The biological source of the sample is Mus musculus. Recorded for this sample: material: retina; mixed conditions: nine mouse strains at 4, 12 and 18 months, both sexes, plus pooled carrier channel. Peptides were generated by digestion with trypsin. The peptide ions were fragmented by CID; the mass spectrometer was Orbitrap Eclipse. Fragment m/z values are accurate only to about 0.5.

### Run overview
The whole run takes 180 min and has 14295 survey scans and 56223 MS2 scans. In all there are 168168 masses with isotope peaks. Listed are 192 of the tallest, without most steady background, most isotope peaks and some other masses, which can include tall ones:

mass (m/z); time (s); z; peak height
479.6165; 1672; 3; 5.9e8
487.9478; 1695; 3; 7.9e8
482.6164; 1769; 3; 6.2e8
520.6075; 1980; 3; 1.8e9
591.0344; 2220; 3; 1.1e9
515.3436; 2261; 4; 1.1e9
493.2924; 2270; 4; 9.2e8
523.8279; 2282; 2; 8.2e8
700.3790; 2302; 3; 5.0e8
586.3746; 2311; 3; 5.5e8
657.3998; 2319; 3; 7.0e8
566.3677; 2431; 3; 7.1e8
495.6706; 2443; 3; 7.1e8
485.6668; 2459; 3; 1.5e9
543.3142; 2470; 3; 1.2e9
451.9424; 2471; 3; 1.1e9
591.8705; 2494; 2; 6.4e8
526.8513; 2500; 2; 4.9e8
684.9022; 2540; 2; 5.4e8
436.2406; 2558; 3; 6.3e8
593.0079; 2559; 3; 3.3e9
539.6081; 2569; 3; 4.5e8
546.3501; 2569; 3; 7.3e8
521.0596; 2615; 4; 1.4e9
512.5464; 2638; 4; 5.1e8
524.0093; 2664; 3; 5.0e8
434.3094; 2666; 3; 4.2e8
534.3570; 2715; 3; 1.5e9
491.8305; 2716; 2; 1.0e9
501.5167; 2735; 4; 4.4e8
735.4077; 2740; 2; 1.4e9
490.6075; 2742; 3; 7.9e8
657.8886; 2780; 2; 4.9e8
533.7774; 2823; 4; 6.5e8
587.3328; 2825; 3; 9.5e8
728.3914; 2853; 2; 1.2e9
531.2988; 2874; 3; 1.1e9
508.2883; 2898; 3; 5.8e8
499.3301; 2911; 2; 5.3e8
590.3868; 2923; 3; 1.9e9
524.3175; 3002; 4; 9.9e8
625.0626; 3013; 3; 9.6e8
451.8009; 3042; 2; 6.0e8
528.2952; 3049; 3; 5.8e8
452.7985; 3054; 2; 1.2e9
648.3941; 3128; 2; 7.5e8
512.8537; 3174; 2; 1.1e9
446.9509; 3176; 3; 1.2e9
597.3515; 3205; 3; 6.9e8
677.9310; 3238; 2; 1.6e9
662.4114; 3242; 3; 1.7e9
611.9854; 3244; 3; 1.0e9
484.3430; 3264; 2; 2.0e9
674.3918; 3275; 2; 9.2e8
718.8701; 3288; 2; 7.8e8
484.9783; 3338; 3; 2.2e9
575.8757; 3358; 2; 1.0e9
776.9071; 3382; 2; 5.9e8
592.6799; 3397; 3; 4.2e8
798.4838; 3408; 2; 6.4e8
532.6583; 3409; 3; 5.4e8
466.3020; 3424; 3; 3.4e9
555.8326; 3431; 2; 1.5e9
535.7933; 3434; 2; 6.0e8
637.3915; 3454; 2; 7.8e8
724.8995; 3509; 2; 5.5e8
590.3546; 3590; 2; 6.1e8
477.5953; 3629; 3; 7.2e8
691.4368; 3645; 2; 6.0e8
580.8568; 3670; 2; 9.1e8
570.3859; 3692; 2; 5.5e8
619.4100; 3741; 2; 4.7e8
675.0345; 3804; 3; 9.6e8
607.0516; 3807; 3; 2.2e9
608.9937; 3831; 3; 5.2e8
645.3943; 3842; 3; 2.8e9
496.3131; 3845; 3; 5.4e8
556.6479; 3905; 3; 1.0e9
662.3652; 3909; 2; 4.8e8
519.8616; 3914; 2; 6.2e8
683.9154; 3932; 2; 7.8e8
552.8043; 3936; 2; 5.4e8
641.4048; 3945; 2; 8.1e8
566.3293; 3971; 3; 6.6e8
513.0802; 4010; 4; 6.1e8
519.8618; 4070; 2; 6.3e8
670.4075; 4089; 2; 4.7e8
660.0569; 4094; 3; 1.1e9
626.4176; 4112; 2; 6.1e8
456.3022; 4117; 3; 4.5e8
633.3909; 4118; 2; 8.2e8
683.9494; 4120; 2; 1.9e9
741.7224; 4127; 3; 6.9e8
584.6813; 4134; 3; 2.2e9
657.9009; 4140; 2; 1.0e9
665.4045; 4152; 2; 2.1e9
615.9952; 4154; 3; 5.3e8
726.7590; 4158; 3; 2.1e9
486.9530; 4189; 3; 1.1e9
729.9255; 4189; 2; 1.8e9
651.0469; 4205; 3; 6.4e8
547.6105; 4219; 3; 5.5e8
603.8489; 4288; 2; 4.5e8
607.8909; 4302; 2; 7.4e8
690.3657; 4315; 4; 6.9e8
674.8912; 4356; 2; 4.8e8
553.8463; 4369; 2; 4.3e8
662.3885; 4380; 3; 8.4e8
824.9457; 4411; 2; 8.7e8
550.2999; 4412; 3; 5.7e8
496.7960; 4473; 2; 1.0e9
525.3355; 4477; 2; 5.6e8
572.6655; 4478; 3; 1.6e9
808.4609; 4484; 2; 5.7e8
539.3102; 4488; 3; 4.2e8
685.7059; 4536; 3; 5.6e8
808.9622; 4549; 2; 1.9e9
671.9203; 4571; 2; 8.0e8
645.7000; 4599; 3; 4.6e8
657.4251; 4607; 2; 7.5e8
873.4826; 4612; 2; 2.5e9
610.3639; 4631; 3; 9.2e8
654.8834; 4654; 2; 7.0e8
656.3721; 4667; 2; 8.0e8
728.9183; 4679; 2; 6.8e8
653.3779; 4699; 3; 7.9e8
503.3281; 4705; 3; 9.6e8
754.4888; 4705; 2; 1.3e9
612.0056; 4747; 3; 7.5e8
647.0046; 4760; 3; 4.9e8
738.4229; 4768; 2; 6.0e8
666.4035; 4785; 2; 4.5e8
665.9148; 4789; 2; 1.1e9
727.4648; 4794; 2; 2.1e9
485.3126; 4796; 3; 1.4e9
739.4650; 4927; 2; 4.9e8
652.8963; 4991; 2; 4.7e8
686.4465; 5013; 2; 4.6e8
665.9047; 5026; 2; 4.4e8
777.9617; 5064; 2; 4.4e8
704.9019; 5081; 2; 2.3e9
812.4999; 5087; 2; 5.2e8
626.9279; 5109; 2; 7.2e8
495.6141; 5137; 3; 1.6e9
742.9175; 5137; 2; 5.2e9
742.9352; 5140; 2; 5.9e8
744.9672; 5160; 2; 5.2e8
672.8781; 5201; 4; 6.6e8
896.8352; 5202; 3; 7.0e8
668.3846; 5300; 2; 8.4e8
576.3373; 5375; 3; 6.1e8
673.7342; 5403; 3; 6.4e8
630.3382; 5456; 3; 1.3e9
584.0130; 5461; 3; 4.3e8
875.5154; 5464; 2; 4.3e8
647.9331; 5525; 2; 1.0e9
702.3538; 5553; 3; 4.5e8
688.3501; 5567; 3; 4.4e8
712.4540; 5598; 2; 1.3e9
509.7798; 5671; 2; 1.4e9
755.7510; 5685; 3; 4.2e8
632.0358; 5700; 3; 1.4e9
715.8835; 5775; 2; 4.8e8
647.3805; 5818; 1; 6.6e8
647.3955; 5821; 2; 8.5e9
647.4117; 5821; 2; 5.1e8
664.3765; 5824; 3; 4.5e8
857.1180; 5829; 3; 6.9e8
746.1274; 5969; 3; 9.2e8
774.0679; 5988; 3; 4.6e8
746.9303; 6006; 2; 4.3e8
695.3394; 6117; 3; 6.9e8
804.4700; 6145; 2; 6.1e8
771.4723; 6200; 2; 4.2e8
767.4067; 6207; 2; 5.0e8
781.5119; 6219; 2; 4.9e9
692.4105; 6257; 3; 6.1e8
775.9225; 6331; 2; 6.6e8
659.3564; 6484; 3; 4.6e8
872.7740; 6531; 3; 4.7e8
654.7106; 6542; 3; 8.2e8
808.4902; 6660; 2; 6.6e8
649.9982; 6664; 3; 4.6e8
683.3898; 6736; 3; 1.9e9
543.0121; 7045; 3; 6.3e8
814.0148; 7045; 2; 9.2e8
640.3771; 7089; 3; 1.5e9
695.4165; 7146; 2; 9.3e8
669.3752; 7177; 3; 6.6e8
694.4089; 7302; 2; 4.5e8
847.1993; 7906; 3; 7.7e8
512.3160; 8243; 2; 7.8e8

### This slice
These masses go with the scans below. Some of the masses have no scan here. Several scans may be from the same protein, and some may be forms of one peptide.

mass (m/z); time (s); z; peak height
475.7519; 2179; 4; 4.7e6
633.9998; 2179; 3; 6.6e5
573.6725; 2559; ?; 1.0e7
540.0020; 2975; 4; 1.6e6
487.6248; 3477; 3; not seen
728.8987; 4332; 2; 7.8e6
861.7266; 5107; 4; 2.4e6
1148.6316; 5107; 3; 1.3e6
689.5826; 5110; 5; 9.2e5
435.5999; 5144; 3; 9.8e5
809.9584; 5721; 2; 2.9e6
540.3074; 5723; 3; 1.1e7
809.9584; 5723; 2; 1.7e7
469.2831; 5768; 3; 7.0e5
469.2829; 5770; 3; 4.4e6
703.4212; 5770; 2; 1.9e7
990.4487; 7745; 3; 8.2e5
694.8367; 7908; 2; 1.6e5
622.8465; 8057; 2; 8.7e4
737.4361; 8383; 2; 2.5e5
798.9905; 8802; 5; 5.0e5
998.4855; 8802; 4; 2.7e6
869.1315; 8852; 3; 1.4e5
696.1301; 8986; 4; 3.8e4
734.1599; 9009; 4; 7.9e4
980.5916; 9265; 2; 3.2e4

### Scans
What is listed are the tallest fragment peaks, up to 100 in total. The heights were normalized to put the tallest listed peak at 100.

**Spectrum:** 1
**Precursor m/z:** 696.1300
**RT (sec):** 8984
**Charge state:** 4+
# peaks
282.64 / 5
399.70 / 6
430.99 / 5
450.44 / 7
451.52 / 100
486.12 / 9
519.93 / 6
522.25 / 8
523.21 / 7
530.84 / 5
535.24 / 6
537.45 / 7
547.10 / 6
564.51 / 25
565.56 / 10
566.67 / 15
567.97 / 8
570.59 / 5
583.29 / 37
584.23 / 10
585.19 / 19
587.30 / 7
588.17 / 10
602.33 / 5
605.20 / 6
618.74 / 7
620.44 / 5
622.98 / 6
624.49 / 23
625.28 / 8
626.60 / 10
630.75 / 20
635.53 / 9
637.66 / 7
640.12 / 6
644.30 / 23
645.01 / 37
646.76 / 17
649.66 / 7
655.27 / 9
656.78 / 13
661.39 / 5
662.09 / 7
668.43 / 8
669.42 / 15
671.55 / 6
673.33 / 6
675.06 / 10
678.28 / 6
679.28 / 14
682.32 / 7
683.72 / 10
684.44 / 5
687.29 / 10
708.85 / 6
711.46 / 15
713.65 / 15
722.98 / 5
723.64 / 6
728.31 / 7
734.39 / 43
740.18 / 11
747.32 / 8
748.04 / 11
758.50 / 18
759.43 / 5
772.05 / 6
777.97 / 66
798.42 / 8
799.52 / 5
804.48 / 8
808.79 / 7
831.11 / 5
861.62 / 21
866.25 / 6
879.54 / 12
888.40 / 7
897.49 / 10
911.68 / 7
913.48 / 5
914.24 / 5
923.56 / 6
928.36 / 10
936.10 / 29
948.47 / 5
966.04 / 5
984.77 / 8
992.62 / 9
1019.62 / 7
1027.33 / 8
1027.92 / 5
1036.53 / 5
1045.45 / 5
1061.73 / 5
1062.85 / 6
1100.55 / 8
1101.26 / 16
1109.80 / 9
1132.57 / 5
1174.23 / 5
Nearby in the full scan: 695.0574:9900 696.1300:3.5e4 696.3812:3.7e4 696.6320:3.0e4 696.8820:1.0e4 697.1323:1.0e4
Potential peptides: {"[+304.2071]-TMADSSYNLEVQNILSFLK[+304.2071]": 0.99}
From: Fermitin family homolog 2 (Fermt2, Q8CIB5)
Peaks accounted for: 451.52 -> y1+; 537.45 -> b2+; 564.51 -> y2+; 565.56 -> y2+ 13C; 635.53 -> b9-H2O++; 644.30 -> b9++; 683.72 -> y9++; 711.46 -> y3+; 748.04 -> y10++; 758.50 -> b11++; 798.42 -> y4+; 799.52 -> y4+ 13C; 804.48 -> y11++; 861.62 -> y12++; 879.54 -> b13++ or b6-H2O+; 897.49 -> b6+; 911.68 -> y5+; 936.10 -> b14++; 992.62 -> b15++; 1109.80 -> b17++

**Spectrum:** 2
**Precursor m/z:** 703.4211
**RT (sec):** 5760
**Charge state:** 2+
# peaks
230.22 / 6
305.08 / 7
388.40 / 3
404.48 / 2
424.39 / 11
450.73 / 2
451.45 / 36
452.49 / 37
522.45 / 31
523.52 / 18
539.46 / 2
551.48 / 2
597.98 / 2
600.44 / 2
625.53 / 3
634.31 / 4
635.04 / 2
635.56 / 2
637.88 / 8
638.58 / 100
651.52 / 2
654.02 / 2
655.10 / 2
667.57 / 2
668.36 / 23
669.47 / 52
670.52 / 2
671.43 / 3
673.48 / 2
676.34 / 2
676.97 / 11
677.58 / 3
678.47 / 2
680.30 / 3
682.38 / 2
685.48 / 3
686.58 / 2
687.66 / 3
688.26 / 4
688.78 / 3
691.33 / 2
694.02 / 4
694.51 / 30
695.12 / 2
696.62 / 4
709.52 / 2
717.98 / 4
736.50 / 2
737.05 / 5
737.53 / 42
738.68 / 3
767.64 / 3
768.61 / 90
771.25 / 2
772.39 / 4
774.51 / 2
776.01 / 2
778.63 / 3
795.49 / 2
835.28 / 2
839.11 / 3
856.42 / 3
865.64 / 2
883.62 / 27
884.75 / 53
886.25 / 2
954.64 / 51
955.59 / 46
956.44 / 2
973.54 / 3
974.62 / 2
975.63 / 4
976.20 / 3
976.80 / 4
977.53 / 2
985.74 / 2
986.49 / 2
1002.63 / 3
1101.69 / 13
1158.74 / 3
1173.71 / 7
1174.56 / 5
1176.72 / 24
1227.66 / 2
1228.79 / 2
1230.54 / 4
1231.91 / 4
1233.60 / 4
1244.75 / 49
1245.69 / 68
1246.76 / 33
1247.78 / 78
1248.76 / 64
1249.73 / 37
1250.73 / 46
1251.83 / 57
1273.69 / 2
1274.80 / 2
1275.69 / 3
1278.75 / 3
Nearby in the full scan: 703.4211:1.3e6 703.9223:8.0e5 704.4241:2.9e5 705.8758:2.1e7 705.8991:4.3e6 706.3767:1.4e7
Potential peptides: {"[+304.2071]-FADVFAK[+304.2071]": 0.99}
From: Alpha-methylacyl-CoA racemase (Amacr, O09174)
Peaks accounted for: 424.39 -> a1+; 451.45 -> y1+; 452.49 -> b1+; 522.45 -> y2+; 638.58 -> b3+; 651.52 -> y3-H2O+; 669.47 -> y3+; 670.52 -> y3+ 13C; 694.51 -> precursor-H2O++; 709.52 -> a4+; 737.53 -> b4+; 738.68 -> b4+ 13C; 768.61 -> y4+; 865.64 -> y5-H2O+; 883.62 -> y5+; 954.64 -> y6+

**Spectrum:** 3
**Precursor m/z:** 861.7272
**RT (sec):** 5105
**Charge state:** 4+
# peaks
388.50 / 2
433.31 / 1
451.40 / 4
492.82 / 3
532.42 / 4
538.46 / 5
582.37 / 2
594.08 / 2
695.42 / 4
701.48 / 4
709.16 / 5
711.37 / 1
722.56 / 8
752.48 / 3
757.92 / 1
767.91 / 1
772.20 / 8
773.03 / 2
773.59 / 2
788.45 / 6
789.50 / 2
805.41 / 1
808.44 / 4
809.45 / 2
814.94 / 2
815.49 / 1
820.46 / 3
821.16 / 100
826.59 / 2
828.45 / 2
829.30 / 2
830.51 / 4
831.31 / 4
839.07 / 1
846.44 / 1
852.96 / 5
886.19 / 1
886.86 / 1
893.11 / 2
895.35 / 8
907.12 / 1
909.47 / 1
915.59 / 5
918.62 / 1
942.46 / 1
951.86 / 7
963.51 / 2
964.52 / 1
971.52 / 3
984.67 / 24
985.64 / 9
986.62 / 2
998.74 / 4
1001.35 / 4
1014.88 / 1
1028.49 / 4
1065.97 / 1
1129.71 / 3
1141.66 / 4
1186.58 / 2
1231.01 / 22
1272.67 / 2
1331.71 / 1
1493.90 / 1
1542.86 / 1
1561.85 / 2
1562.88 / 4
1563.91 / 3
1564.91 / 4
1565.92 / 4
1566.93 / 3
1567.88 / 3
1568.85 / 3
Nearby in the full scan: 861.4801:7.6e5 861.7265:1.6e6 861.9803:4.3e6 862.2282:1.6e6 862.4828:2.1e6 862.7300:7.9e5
Potential peptides: {"[+304.2071]-QVPEGGSQVQEVLEDQK[+304.2071]PVSYSK[+304.2071]": 0.99}
From: NADH:ubiquinone oxidoreductase core subunit V3 (Ndufv3, Q3U422)
Peaks accounted for: 451.40 -> y1+; 492.82 -> y6++; 532.42 -> b2+; 538.46 -> y2+; 701.48 -> y3+; 709.16 -> y7++; 722.56 -> b11++; 772.20 -> b12++; 788.45 -> y4+; 789.50 -> y4+ 13C; 821.16 -> b17+++; 830.51 -> y9++; 951.86 -> y11++; 984.67 -> y6+; 985.64 -> y6+ 13C; 1001.35 -> y12++; 1129.71 -> y14++; 1231.01 -> b17++; 1542.86 -> b12+

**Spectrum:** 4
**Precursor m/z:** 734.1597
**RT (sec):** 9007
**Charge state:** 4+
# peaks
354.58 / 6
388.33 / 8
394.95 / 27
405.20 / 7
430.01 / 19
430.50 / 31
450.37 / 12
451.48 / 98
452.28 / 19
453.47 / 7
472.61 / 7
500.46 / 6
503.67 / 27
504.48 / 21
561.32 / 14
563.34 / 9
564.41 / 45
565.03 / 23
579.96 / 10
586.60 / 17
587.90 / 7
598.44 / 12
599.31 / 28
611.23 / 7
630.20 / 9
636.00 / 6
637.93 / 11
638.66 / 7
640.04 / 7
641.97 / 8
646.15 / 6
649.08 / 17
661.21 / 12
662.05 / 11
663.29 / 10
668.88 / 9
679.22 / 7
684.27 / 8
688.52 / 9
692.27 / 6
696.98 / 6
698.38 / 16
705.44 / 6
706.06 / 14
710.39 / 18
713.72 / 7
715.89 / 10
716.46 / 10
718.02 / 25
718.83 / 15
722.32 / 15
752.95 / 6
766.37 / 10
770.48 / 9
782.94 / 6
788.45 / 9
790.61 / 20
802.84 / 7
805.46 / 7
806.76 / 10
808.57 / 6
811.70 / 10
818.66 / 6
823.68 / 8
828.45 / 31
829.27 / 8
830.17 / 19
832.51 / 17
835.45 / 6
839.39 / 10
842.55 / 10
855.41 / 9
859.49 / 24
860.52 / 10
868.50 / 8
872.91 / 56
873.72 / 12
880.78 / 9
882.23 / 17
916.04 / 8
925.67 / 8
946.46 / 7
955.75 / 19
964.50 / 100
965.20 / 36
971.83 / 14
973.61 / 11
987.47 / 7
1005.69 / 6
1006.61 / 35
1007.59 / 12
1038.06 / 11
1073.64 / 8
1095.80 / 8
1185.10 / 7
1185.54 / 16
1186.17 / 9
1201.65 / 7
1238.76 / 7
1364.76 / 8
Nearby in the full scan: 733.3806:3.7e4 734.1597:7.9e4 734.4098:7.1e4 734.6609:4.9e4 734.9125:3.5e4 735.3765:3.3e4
Potential peptides: {"[+304.2071]-SVPAEAFPAFLQTVSLEDYLK[+304.2071]": 0.99}
From: NADH dehydrogenase (ubiquinone) complex I, assembly factor 6 (Ndufaf6, A2AIL4)
Peaks accounted for: 430.50 -> b6++; 451.48 -> y1+; 564.41 -> y2+; 586.60 -> y7++; 636.00 -> y8++; 718.02 -> b11++; 770.48 -> b5-H2O+; 788.45 -> b5+; 832.51 -> b13++; 842.55 -> y4+; 859.49 -> b6+; 860.52 -> b6+ 13C; 872.91 -> b14-H2O++; 880.78 -> y12++; 882.23 -> b14++; 916.04 -> y13++; 925.67 -> b15++; 964.50 -> y14++; 1006.61 -> b7+; 1007.59 -> b7+ 13C; 1073.64 -> y16++; 1185.54 -> b19++

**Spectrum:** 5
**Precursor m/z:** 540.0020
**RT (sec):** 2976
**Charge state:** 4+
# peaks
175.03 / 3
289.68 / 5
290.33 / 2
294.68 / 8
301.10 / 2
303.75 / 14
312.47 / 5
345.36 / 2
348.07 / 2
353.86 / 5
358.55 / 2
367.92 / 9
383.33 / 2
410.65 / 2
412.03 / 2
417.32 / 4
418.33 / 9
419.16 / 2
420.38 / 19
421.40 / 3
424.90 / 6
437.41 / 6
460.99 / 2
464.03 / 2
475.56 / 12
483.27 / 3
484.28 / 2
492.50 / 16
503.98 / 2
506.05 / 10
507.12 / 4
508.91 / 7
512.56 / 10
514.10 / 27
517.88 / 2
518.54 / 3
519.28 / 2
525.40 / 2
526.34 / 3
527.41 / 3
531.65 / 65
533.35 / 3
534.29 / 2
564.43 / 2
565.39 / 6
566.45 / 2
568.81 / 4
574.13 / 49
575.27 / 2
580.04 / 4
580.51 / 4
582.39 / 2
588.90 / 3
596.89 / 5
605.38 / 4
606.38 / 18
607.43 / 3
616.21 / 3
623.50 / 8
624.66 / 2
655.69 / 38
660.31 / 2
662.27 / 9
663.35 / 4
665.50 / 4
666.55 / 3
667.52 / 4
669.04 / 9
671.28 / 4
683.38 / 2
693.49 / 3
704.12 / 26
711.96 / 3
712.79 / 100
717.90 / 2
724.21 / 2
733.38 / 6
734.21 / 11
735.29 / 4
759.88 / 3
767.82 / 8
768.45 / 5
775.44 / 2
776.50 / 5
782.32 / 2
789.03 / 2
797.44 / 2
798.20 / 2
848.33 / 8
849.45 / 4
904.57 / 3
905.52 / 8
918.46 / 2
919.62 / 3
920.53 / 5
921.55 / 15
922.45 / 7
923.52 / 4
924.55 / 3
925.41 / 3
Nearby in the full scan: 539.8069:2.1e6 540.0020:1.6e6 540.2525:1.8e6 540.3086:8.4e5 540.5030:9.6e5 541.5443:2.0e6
Potential peptides: {"[+304.2071]-DWQNYYYHHQQDR": 0.99}
From: Heterogeneous nuclear ribonucleoprotein U-like protein 2 (Hnrnpul2, Q00PI9)
Peaks accounted for: 175.03 -> y1+; 303.75 -> b2++; 367.92 -> b3++; 418.33 -> y3+; 419.16 -> y3+ 13C; 420.38 -> b1+; 421.40 -> b1+ 13C; 475.56 -> y10+++; 492.50 -> y7++; 574.13 -> y8++; 606.38 -> b2+; 607.43 -> b2+ 13C; 623.50 -> b11+++; 655.69 -> y9++; 712.79 -> y10++; 734.21 -> b3+; 735.29 -> b3+ 13C; 776.50 -> y11++; 848.33 -> b4+; 849.45 -> b4+ 13C

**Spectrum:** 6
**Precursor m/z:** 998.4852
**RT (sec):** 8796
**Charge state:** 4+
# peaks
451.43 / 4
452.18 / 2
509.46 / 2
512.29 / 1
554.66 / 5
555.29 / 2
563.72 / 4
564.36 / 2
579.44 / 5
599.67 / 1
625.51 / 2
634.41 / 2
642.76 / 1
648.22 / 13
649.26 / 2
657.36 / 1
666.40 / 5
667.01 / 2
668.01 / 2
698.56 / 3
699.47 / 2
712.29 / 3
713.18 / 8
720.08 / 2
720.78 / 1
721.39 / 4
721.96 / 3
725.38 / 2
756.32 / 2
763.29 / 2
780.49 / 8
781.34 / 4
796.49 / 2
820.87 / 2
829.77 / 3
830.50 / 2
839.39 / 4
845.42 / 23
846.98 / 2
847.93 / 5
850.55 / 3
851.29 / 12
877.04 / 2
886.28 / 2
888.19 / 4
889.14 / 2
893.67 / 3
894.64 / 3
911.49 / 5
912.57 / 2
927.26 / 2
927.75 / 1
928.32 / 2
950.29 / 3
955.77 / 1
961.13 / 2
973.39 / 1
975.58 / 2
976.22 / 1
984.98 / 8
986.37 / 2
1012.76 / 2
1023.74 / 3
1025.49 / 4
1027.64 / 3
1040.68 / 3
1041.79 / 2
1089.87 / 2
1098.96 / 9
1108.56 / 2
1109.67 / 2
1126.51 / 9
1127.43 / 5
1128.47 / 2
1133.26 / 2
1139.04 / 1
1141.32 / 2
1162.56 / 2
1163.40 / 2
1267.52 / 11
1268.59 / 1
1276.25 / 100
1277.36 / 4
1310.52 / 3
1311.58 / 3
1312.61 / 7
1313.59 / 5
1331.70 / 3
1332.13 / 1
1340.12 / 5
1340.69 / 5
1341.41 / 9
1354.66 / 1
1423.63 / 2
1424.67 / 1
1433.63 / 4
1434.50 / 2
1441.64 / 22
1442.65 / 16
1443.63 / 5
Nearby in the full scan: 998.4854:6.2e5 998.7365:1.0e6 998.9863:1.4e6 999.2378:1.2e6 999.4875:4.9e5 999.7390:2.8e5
Potential peptides: {"[+304.2071]-GFTDADNTWEPEENLDC[+57.0215]PELIEAFLNSQK[+304.2071]": 0.99}
From: Cbx3 protein (Cbx3, Q9DCC5)
Peaks accounted for: 451.43 -> y1+; 579.44 -> y2+; 666.40 -> y3+; 725.38 -> b4+; 780.49 -> y4+; 781.34 -> y4+ 13C; 796.49 -> b5+; 846.98 -> y12++; 893.67 -> y5+; 911.49 -> b6+; 912.57 -> b6+ 13C; 984.98 -> y14++; 1025.49 -> b7+; 1040.68 -> y6+; 1041.79 -> y6+ 13C; 1126.51 -> b8+; 1127.43 -> b8+ 13C; 1312.61 -> b9+; 1313.59 -> b9+ 13C; 1340.12 -> y20++; 1441.64 -> b10+; 1442.65 -> b10+ 13C

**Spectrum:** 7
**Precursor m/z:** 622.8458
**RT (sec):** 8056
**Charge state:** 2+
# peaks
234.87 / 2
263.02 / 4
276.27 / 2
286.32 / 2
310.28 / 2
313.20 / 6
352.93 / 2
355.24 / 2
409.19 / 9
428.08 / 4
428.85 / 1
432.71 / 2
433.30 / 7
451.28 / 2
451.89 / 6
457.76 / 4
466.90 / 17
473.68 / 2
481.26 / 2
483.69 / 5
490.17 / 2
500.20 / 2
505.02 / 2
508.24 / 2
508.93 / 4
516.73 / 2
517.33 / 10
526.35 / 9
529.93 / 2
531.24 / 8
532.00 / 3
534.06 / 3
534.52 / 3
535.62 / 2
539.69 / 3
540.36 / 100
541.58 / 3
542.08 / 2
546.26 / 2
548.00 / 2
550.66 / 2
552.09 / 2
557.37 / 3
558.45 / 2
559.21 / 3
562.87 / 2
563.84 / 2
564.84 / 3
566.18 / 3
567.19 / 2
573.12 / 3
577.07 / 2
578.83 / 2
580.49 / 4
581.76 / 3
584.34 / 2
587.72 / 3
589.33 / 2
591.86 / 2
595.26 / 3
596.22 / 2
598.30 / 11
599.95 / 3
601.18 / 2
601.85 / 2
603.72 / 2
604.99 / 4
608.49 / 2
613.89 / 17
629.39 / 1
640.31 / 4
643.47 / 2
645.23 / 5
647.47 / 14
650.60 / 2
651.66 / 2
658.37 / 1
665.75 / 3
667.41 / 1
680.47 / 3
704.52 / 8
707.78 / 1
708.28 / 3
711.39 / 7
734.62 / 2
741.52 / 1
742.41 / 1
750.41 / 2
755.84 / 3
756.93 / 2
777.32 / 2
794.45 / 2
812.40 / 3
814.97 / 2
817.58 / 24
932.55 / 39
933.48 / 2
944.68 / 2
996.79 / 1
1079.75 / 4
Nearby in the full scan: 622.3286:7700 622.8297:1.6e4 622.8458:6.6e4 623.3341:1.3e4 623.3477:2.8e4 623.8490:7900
Potential peptides: {"[+304.2071]-QTIGLDFF": 0.99}
From: Ras-related protein Rab-28 (Rab28, Q99KL7)
Peaks accounted for: 313.20 -> y2+; 433.30 -> b1+; 517.33 -> b2-NH3+; 598.30 -> y5+; 613.89 -> precursor-H2O++; 647.47 -> b3+; 704.52 -> b4+; 711.39 -> y6+; 812.40 -> y7+; 817.58 -> b5+; 932.55 -> b6+; 933.48 -> b6+ 13C; 1079.75 -> b7+

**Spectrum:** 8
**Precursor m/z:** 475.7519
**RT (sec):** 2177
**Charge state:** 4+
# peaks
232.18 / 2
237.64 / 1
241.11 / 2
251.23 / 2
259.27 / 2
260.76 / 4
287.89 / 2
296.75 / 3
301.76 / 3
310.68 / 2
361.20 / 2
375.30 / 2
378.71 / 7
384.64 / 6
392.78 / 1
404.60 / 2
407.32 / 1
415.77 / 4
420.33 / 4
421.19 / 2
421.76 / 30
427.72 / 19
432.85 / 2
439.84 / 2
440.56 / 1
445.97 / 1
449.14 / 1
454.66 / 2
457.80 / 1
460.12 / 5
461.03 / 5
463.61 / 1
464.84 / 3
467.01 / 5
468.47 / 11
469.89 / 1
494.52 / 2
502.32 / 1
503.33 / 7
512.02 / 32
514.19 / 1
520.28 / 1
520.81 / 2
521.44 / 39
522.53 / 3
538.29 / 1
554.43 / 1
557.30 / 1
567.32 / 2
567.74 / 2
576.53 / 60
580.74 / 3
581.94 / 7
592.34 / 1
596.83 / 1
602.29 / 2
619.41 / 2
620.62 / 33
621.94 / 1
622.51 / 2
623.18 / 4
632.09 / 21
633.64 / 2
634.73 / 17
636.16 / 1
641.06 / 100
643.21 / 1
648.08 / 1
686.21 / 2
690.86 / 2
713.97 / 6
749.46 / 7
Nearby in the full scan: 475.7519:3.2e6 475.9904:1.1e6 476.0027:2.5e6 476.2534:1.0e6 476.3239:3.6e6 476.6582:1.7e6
Potential peptides: {"[+304.2071]-DTVEESARPHLEGR": 0.99}
From: NADH:ubiquinone oxidoreductase core subunit V3 (Ndufv3, Q3U422)
Peaks accounted for: 232.18 -> y2+; 420.33 -> b1+; 421.76 -> y11-H2O+++; 427.72 -> y11+++; 432.85 -> y7++; 468.47 -> y8++; 512.02 -> y9++; 521.44 -> b2+; 522.53 -> b2+ 13C; 576.53 -> y10++; 620.62 -> b3+; 632.09 -> y11-H2O++; 641.06 -> y11++; 713.97 -> b10++; 749.46 -> b4+

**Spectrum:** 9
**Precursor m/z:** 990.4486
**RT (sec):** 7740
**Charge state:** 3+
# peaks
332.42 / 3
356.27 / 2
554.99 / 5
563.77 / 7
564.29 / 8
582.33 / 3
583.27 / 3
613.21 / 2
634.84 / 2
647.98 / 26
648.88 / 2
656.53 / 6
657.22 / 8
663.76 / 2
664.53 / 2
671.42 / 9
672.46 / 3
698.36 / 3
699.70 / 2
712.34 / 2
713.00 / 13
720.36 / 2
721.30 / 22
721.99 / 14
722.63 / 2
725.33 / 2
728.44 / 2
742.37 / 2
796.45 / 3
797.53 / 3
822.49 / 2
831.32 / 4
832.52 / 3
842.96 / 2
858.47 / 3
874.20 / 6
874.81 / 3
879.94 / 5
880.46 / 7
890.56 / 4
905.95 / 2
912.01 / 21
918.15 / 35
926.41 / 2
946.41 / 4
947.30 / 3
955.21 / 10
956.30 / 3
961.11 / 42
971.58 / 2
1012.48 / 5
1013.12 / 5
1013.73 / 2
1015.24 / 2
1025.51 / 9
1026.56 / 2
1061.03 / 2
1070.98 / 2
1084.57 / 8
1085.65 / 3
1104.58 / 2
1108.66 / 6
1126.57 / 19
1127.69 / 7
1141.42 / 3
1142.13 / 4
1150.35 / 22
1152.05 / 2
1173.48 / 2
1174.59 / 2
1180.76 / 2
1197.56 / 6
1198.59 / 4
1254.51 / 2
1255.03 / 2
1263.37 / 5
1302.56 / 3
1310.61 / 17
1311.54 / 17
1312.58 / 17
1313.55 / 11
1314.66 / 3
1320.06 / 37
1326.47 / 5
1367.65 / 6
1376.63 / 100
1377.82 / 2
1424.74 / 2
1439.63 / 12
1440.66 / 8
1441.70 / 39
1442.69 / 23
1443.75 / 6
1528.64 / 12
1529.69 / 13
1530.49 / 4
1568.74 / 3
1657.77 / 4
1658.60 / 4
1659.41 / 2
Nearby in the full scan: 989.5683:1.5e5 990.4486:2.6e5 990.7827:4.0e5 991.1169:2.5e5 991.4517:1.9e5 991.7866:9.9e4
Relative to scan 6, this peptide measures about 1021.59 Da lighter. Recurring here: scan 6's b5+, b7+, b8+, b9+ and b10+.
Potential peptides: {"[+304.2071]-GFTDADNTWEPEENLDC[+57.0215]PELIEA": 0.90}
From: Cbx3 protein (Cbx3, Q9DCC5)
Peaks accounted for: 582.33 -> a3+; 671.42 -> y6+; 672.46 -> y6+ 13C; 721.30 -> b10++; 796.45 -> b5+; 831.32 -> y7+; 946.41 -> y8+; 947.30 -> y8+ 13C; 1012.48 -> b15++; 1025.51 -> b7+; 1026.56 -> b7+ 13C; 1126.57 -> b8+; 1127.69 -> b8+ 13C; 1150.35 -> b17++; 1302.56 -> y11+; 1310.61 -> b20-H2O++; 1312.58 -> b9+; 1313.55 -> b9+ 13C; 1320.06 -> b20++; 1441.70 -> b10+; 1442.69 -> b10+ 13C; 1528.64 -> y13+; 1529.69 -> y13+ 13C; 1657.77 -> y14+; 1658.60 -> y14+ 13C

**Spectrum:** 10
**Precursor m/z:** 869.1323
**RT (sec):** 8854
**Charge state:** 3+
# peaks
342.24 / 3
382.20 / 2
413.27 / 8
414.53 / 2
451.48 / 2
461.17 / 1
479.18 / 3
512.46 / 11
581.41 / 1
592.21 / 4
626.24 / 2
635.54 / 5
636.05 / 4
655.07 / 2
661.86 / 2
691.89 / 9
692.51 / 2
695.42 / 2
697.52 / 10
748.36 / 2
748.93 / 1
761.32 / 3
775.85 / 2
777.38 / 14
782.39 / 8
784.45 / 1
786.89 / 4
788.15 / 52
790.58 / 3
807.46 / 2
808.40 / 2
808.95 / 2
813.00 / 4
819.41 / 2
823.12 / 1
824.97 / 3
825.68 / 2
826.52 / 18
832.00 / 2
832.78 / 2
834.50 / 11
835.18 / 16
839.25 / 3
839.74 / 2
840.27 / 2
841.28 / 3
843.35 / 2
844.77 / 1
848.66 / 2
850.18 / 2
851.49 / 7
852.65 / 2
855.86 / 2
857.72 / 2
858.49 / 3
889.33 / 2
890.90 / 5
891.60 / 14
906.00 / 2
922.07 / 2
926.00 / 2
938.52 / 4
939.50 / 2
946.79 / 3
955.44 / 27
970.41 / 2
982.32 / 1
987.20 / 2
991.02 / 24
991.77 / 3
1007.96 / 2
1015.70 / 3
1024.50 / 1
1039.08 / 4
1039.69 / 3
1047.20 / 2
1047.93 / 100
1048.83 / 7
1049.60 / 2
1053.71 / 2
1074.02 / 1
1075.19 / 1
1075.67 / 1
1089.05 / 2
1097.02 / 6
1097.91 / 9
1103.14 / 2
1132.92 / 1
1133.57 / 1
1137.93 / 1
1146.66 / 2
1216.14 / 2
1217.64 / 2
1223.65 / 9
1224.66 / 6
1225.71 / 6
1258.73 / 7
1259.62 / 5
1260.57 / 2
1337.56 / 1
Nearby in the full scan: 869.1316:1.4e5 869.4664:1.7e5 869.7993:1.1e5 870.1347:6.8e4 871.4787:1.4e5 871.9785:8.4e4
Potential peptides: {"[+42.0106]-SDPAVNAQLDGIISDFEALK[+304.2071]R": 0.99}
From: Isoform 3 of Septin-9 (Septin9, Q80UG5-3)
Peaks accounted for: 342.24 -> b3+; 413.27 -> b4+; 512.46 -> b5+; 635.54 -> y8++; 691.89 -> y9++; 697.52 -> b7+; 777.38 -> y11++; 788.15 -> y19+++; 826.52 -> y20+++; 834.50 -> y12++ or b16-H2O++; 938.52 -> b9+; 939.50 -> b9+ 13C; 955.44 -> y14++; 991.02 -> y15++ or b19-H2O++; 1047.93 -> y16++; 1223.65 -> b12+; 1224.66 -> b12+ 13C

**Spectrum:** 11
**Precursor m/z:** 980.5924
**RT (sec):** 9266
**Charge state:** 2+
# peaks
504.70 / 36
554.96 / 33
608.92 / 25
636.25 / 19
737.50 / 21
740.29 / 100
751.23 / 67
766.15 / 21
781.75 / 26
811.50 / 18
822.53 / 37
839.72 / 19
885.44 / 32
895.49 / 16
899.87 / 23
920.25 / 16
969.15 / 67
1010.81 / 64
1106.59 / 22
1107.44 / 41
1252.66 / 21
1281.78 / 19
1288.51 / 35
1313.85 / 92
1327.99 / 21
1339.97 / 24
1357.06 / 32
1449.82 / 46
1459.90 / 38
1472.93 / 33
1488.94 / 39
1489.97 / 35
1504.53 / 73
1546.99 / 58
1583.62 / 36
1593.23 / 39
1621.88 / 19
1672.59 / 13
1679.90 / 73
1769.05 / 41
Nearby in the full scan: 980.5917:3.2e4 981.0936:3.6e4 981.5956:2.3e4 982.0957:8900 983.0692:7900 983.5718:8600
Potential peptides: not identified

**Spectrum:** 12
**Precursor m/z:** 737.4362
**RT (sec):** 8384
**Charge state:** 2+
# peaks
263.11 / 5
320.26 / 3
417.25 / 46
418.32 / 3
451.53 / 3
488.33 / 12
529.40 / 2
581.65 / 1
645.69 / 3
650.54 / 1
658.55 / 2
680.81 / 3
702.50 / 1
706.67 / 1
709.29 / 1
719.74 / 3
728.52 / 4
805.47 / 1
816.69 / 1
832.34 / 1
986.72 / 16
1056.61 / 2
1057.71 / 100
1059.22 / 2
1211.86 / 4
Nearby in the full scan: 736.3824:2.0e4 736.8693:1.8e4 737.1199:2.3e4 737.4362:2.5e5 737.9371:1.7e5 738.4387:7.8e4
Potential peptides: {"[+304.2071]-VVELAGLAPGPF": 0.90}
From: Alpha-methylacyl-CoA racemase (Amacr, O09174)
Peaks accounted for: 263.11 -> y2+; 320.26 -> y3+; 417.25 -> y4+; 418.32 -> y4+ 13C; 488.33 -> y5+; 986.72 -> b7+; 1057.71 -> b8+; 1211.86 -> b10+

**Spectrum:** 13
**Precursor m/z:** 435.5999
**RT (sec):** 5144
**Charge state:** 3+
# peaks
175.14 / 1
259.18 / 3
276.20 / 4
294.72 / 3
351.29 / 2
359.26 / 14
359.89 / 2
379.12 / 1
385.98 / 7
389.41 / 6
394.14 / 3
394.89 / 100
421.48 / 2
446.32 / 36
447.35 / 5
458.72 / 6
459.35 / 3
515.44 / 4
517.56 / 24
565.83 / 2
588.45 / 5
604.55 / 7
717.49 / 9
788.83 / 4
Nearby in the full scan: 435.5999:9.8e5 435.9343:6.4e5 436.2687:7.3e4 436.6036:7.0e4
Potential peptides: {"[+304.2071]-ALDLAAGITR": 0.99}
From: Receptor expression-enhancing protein 6 (Reep6, Q9JM62)
Peaks accounted for: 175.14 -> y1+; 276.20 -> y2+; 294.72 -> y6++; 359.26 -> b4++; 385.98 -> b5-H2O++; 389.41 -> y3+; 394.89 -> b5++; 421.48 -> b6-H2O++; 446.32 -> y4+; 447.35 -> y4+ 13C; 515.44 -> b8++; 517.56 -> y5+; 588.45 -> y6+; 604.55 -> b3+; 717.49 -> b4+

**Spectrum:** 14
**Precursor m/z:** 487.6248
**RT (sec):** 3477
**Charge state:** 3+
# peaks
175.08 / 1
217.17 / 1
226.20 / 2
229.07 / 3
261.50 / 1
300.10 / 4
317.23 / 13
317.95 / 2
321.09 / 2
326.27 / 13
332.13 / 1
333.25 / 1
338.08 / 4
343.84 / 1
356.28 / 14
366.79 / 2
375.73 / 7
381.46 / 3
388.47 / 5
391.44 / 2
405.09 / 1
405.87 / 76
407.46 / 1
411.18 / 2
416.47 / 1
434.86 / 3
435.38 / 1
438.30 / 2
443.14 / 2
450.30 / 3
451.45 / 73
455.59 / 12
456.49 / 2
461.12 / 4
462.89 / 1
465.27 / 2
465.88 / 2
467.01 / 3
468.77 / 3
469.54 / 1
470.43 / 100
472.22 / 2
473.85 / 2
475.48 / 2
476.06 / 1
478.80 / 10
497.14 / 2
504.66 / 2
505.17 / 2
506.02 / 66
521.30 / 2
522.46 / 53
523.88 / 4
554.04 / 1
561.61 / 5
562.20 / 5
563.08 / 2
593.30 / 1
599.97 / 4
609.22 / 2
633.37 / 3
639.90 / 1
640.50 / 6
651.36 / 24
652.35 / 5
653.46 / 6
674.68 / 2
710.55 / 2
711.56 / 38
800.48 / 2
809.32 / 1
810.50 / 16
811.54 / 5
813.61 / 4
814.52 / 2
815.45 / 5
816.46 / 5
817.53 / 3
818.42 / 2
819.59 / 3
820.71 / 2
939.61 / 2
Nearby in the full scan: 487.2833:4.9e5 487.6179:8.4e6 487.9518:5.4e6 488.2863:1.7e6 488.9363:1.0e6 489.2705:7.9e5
Potential peptides: {"[+304.2071]-YTAAVEAK[+304.2071]": 0.99}
From: Prohibitin-2 (Phb2, O35129)
Peaks accounted for: 326.27 -> y3++; 356.28 -> b4++; 405.87 -> b5++; 451.45 -> y1+; 470.43 -> b6++; 506.02 -> b7++; 522.46 -> y2+; 640.50 -> b3+; 651.36 -> y3+; 652.35 -> y3+ 13C; 711.56 -> b4+; 810.50 -> b5+; 811.54 -> b5+ 13C

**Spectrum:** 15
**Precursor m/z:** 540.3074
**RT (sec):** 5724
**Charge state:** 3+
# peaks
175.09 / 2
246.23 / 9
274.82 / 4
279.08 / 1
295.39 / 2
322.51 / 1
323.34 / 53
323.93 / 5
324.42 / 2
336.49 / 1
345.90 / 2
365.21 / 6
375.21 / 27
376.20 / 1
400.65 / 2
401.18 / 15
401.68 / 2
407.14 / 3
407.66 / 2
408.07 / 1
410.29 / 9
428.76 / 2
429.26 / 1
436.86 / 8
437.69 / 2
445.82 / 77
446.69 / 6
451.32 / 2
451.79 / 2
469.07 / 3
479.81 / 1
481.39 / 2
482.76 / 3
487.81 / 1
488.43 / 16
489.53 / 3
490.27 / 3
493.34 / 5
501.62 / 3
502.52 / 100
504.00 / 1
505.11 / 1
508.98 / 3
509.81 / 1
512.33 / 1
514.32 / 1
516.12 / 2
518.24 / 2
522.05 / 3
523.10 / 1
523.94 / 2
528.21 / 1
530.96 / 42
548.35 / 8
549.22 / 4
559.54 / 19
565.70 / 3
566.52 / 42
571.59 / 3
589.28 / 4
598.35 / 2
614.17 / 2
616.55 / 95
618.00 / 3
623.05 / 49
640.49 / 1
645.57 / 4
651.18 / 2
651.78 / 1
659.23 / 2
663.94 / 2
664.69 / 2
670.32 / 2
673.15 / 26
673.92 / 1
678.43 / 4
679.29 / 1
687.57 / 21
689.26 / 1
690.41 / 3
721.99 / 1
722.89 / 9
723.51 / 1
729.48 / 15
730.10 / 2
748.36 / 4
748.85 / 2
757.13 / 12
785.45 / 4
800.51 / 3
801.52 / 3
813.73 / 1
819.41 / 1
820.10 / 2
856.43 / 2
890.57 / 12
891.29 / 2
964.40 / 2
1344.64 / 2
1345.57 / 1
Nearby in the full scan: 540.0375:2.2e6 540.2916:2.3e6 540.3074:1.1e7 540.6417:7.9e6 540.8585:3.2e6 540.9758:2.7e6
Potential peptides: {"[+304.2071]-NVATEALGALEAR": 0.99}
From: Receptor expression-enhancing protein 6 (Reep6, Q9JM62)
Peaks accounted for: 246.23 -> y2+; 365.21 -> y7++; 375.21 -> y3+; 376.20 -> y3+ 13C; 401.18 -> y8++; 410.29 -> b5++; 436.86 -> b6-H2O++; 445.82 -> b6++; 488.43 -> y4+; 489.53 -> y4+ 13C; 493.34 -> b7-H2O++; 502.52 -> b7++; 522.05 -> b8-H2O++; 530.96 -> b8++; 559.54 -> y5+; 566.52 -> b9++; 589.28 -> b3+; 616.55 -> y6+; 623.05 -> b10++; 678.43 -> b11-H2O++; 687.57 -> b11++; 690.41 -> b4+; 722.89 -> b12++; 729.48 -> y7+; 800.51 -> y8+; 890.57 -> b6+

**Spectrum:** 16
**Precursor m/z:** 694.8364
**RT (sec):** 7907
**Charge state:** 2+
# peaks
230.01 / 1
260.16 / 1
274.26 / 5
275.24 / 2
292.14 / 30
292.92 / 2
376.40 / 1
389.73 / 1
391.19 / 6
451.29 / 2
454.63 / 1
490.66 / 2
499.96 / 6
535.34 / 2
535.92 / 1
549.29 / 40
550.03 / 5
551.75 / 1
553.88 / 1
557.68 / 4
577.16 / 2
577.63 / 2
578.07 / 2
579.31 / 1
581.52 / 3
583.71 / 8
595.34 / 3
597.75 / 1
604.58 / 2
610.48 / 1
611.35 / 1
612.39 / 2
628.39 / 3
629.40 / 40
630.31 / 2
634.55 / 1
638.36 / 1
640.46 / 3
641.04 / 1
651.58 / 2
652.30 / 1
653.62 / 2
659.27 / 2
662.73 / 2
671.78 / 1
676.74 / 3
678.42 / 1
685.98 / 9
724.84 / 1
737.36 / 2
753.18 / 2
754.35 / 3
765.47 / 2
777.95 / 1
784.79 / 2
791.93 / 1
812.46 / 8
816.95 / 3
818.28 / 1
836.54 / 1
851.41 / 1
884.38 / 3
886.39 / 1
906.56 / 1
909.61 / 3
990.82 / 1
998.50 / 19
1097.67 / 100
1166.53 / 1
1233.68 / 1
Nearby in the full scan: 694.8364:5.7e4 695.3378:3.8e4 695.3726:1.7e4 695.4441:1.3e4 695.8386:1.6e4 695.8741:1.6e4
Potential peptides: {"[+304.2071]-AEFC[+57.0215]WVC[+57.0215]L": 0.99}
From: E3 ubiquitin-protein ligase ARIH1 (Arih1, Q9Z1K5)
Peaks accounted for: 274.26 -> y2-H2O+; 292.14 -> y2+; 391.19 -> y3+; 577.16 -> y4+; 685.98 -> precursor-H2O++; 737.36 -> y5+; 812.46 -> b4+; 884.38 -> y6+; 998.50 -> b5+; 1097.67 -> b6+

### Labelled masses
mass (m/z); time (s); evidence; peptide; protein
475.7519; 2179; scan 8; [+304.2071]-DTVEESARPHLEGR; Ndufv3
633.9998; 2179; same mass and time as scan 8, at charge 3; [+304.2071]-DTVEESARPHLEGR; Ndufv3
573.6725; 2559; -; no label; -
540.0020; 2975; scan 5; [+304.2071]-DWQNYYYHHQQDR; Hnrnpul2
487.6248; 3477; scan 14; [+304.2071]-YTAAVEAK[+304.2071]; Phb2
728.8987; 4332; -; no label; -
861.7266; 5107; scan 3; [+304.2071]-QVPEGGSQVQEVLEDQK[+304.2071]PVSYSK[+304.2071]; Ndufv3
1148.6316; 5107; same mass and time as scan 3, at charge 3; [+304.2071]-QVPEGGSQVQEVLEDQK[+304.2071]PVSYSK[+304.2071]; Ndufv3
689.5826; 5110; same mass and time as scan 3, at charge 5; [+304.2071]-QVPEGGSQVQEVLEDQK[+304.2071]PVSYSK[+304.2071]; Ndufv3
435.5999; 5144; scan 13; [+304.2071]-ALDLAAGITR; Reep6
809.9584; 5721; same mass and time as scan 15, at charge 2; [+304.2071]-NVATEALGALEAR; Reep6
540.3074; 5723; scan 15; [+304.2071]-NVATEALGALEAR; Reep6
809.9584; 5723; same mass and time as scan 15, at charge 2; [+304.2071]-NVATEALGALEAR; Reep6
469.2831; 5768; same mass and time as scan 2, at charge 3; [+304.2071]-FADVFAK[+304.2071]; Amacr
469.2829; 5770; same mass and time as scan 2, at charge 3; [+304.2071]-FADVFAK[+304.2071]; Amacr
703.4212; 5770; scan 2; [+304.2071]-FADVFAK[+304.2071]; Amacr
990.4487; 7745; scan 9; [+304.2071]-GFTDADNTWEPEENLDC[+57.0215]PELIEA; Cbx3
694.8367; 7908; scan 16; [+304.2071]-AEFC[+57.0215]WVC[+57.0215]L; Arih1
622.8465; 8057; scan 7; [+304.2071]-QTIGLDFF; Rab28
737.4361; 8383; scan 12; [+304.2071]-VVELAGLAPGPF; Amacr
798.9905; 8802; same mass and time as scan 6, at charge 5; [+304.2071]-GFTDADNTWEPEENLDC[+57.0215]PELIEAFLNSQK[+304.2071]; Cbx3
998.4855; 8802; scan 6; [+304.2071]-GFTDADNTWEPEENLDC[+57.0215]PELIEAFLNSQK[+304.2071]; Cbx3
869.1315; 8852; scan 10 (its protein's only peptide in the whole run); [+42.0106]-SDPAVNAQLDGIISDFEALK[+304.2071]R; Septin9 (rests on one peptide)
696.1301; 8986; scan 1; [+304.2071]-TMADSSYNLEVQNILSFLK[+304.2071]; Fermt2
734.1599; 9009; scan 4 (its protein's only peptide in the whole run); [+304.2071]-SVPAEAFPAFLQTVSLEDYLK[+304.2071]; Ndufaf6 (rests on one peptide)
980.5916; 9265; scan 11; no label; -

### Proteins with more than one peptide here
- Scans 2 and 12: 2 peptides of Alpha-methylacyl-CoA racemase (Amacr, O09174). These scans cover residues 8-19 and 270-276 of its 381 residues.
- Scans 3 and 8: 2 peptides of NADH:ubiquinone oxidoreductase core subunit V3 (Ndufv3, Q3U422). These scans cover residues 355-377 and 385-398 of its 468 residues.
- Scans 6 and 9: 2 peptides of Cbx3 protein (Cbx3, Q9DCC5). These scans cover residues 53-81 of its 183 residues.
- Scans 13 and 15: 2 peptides of Receptor expression-enhancing protein 6 (Reep6, Q9JM62). These scans cover residues 16-28 and 162-171 of its 201 residues.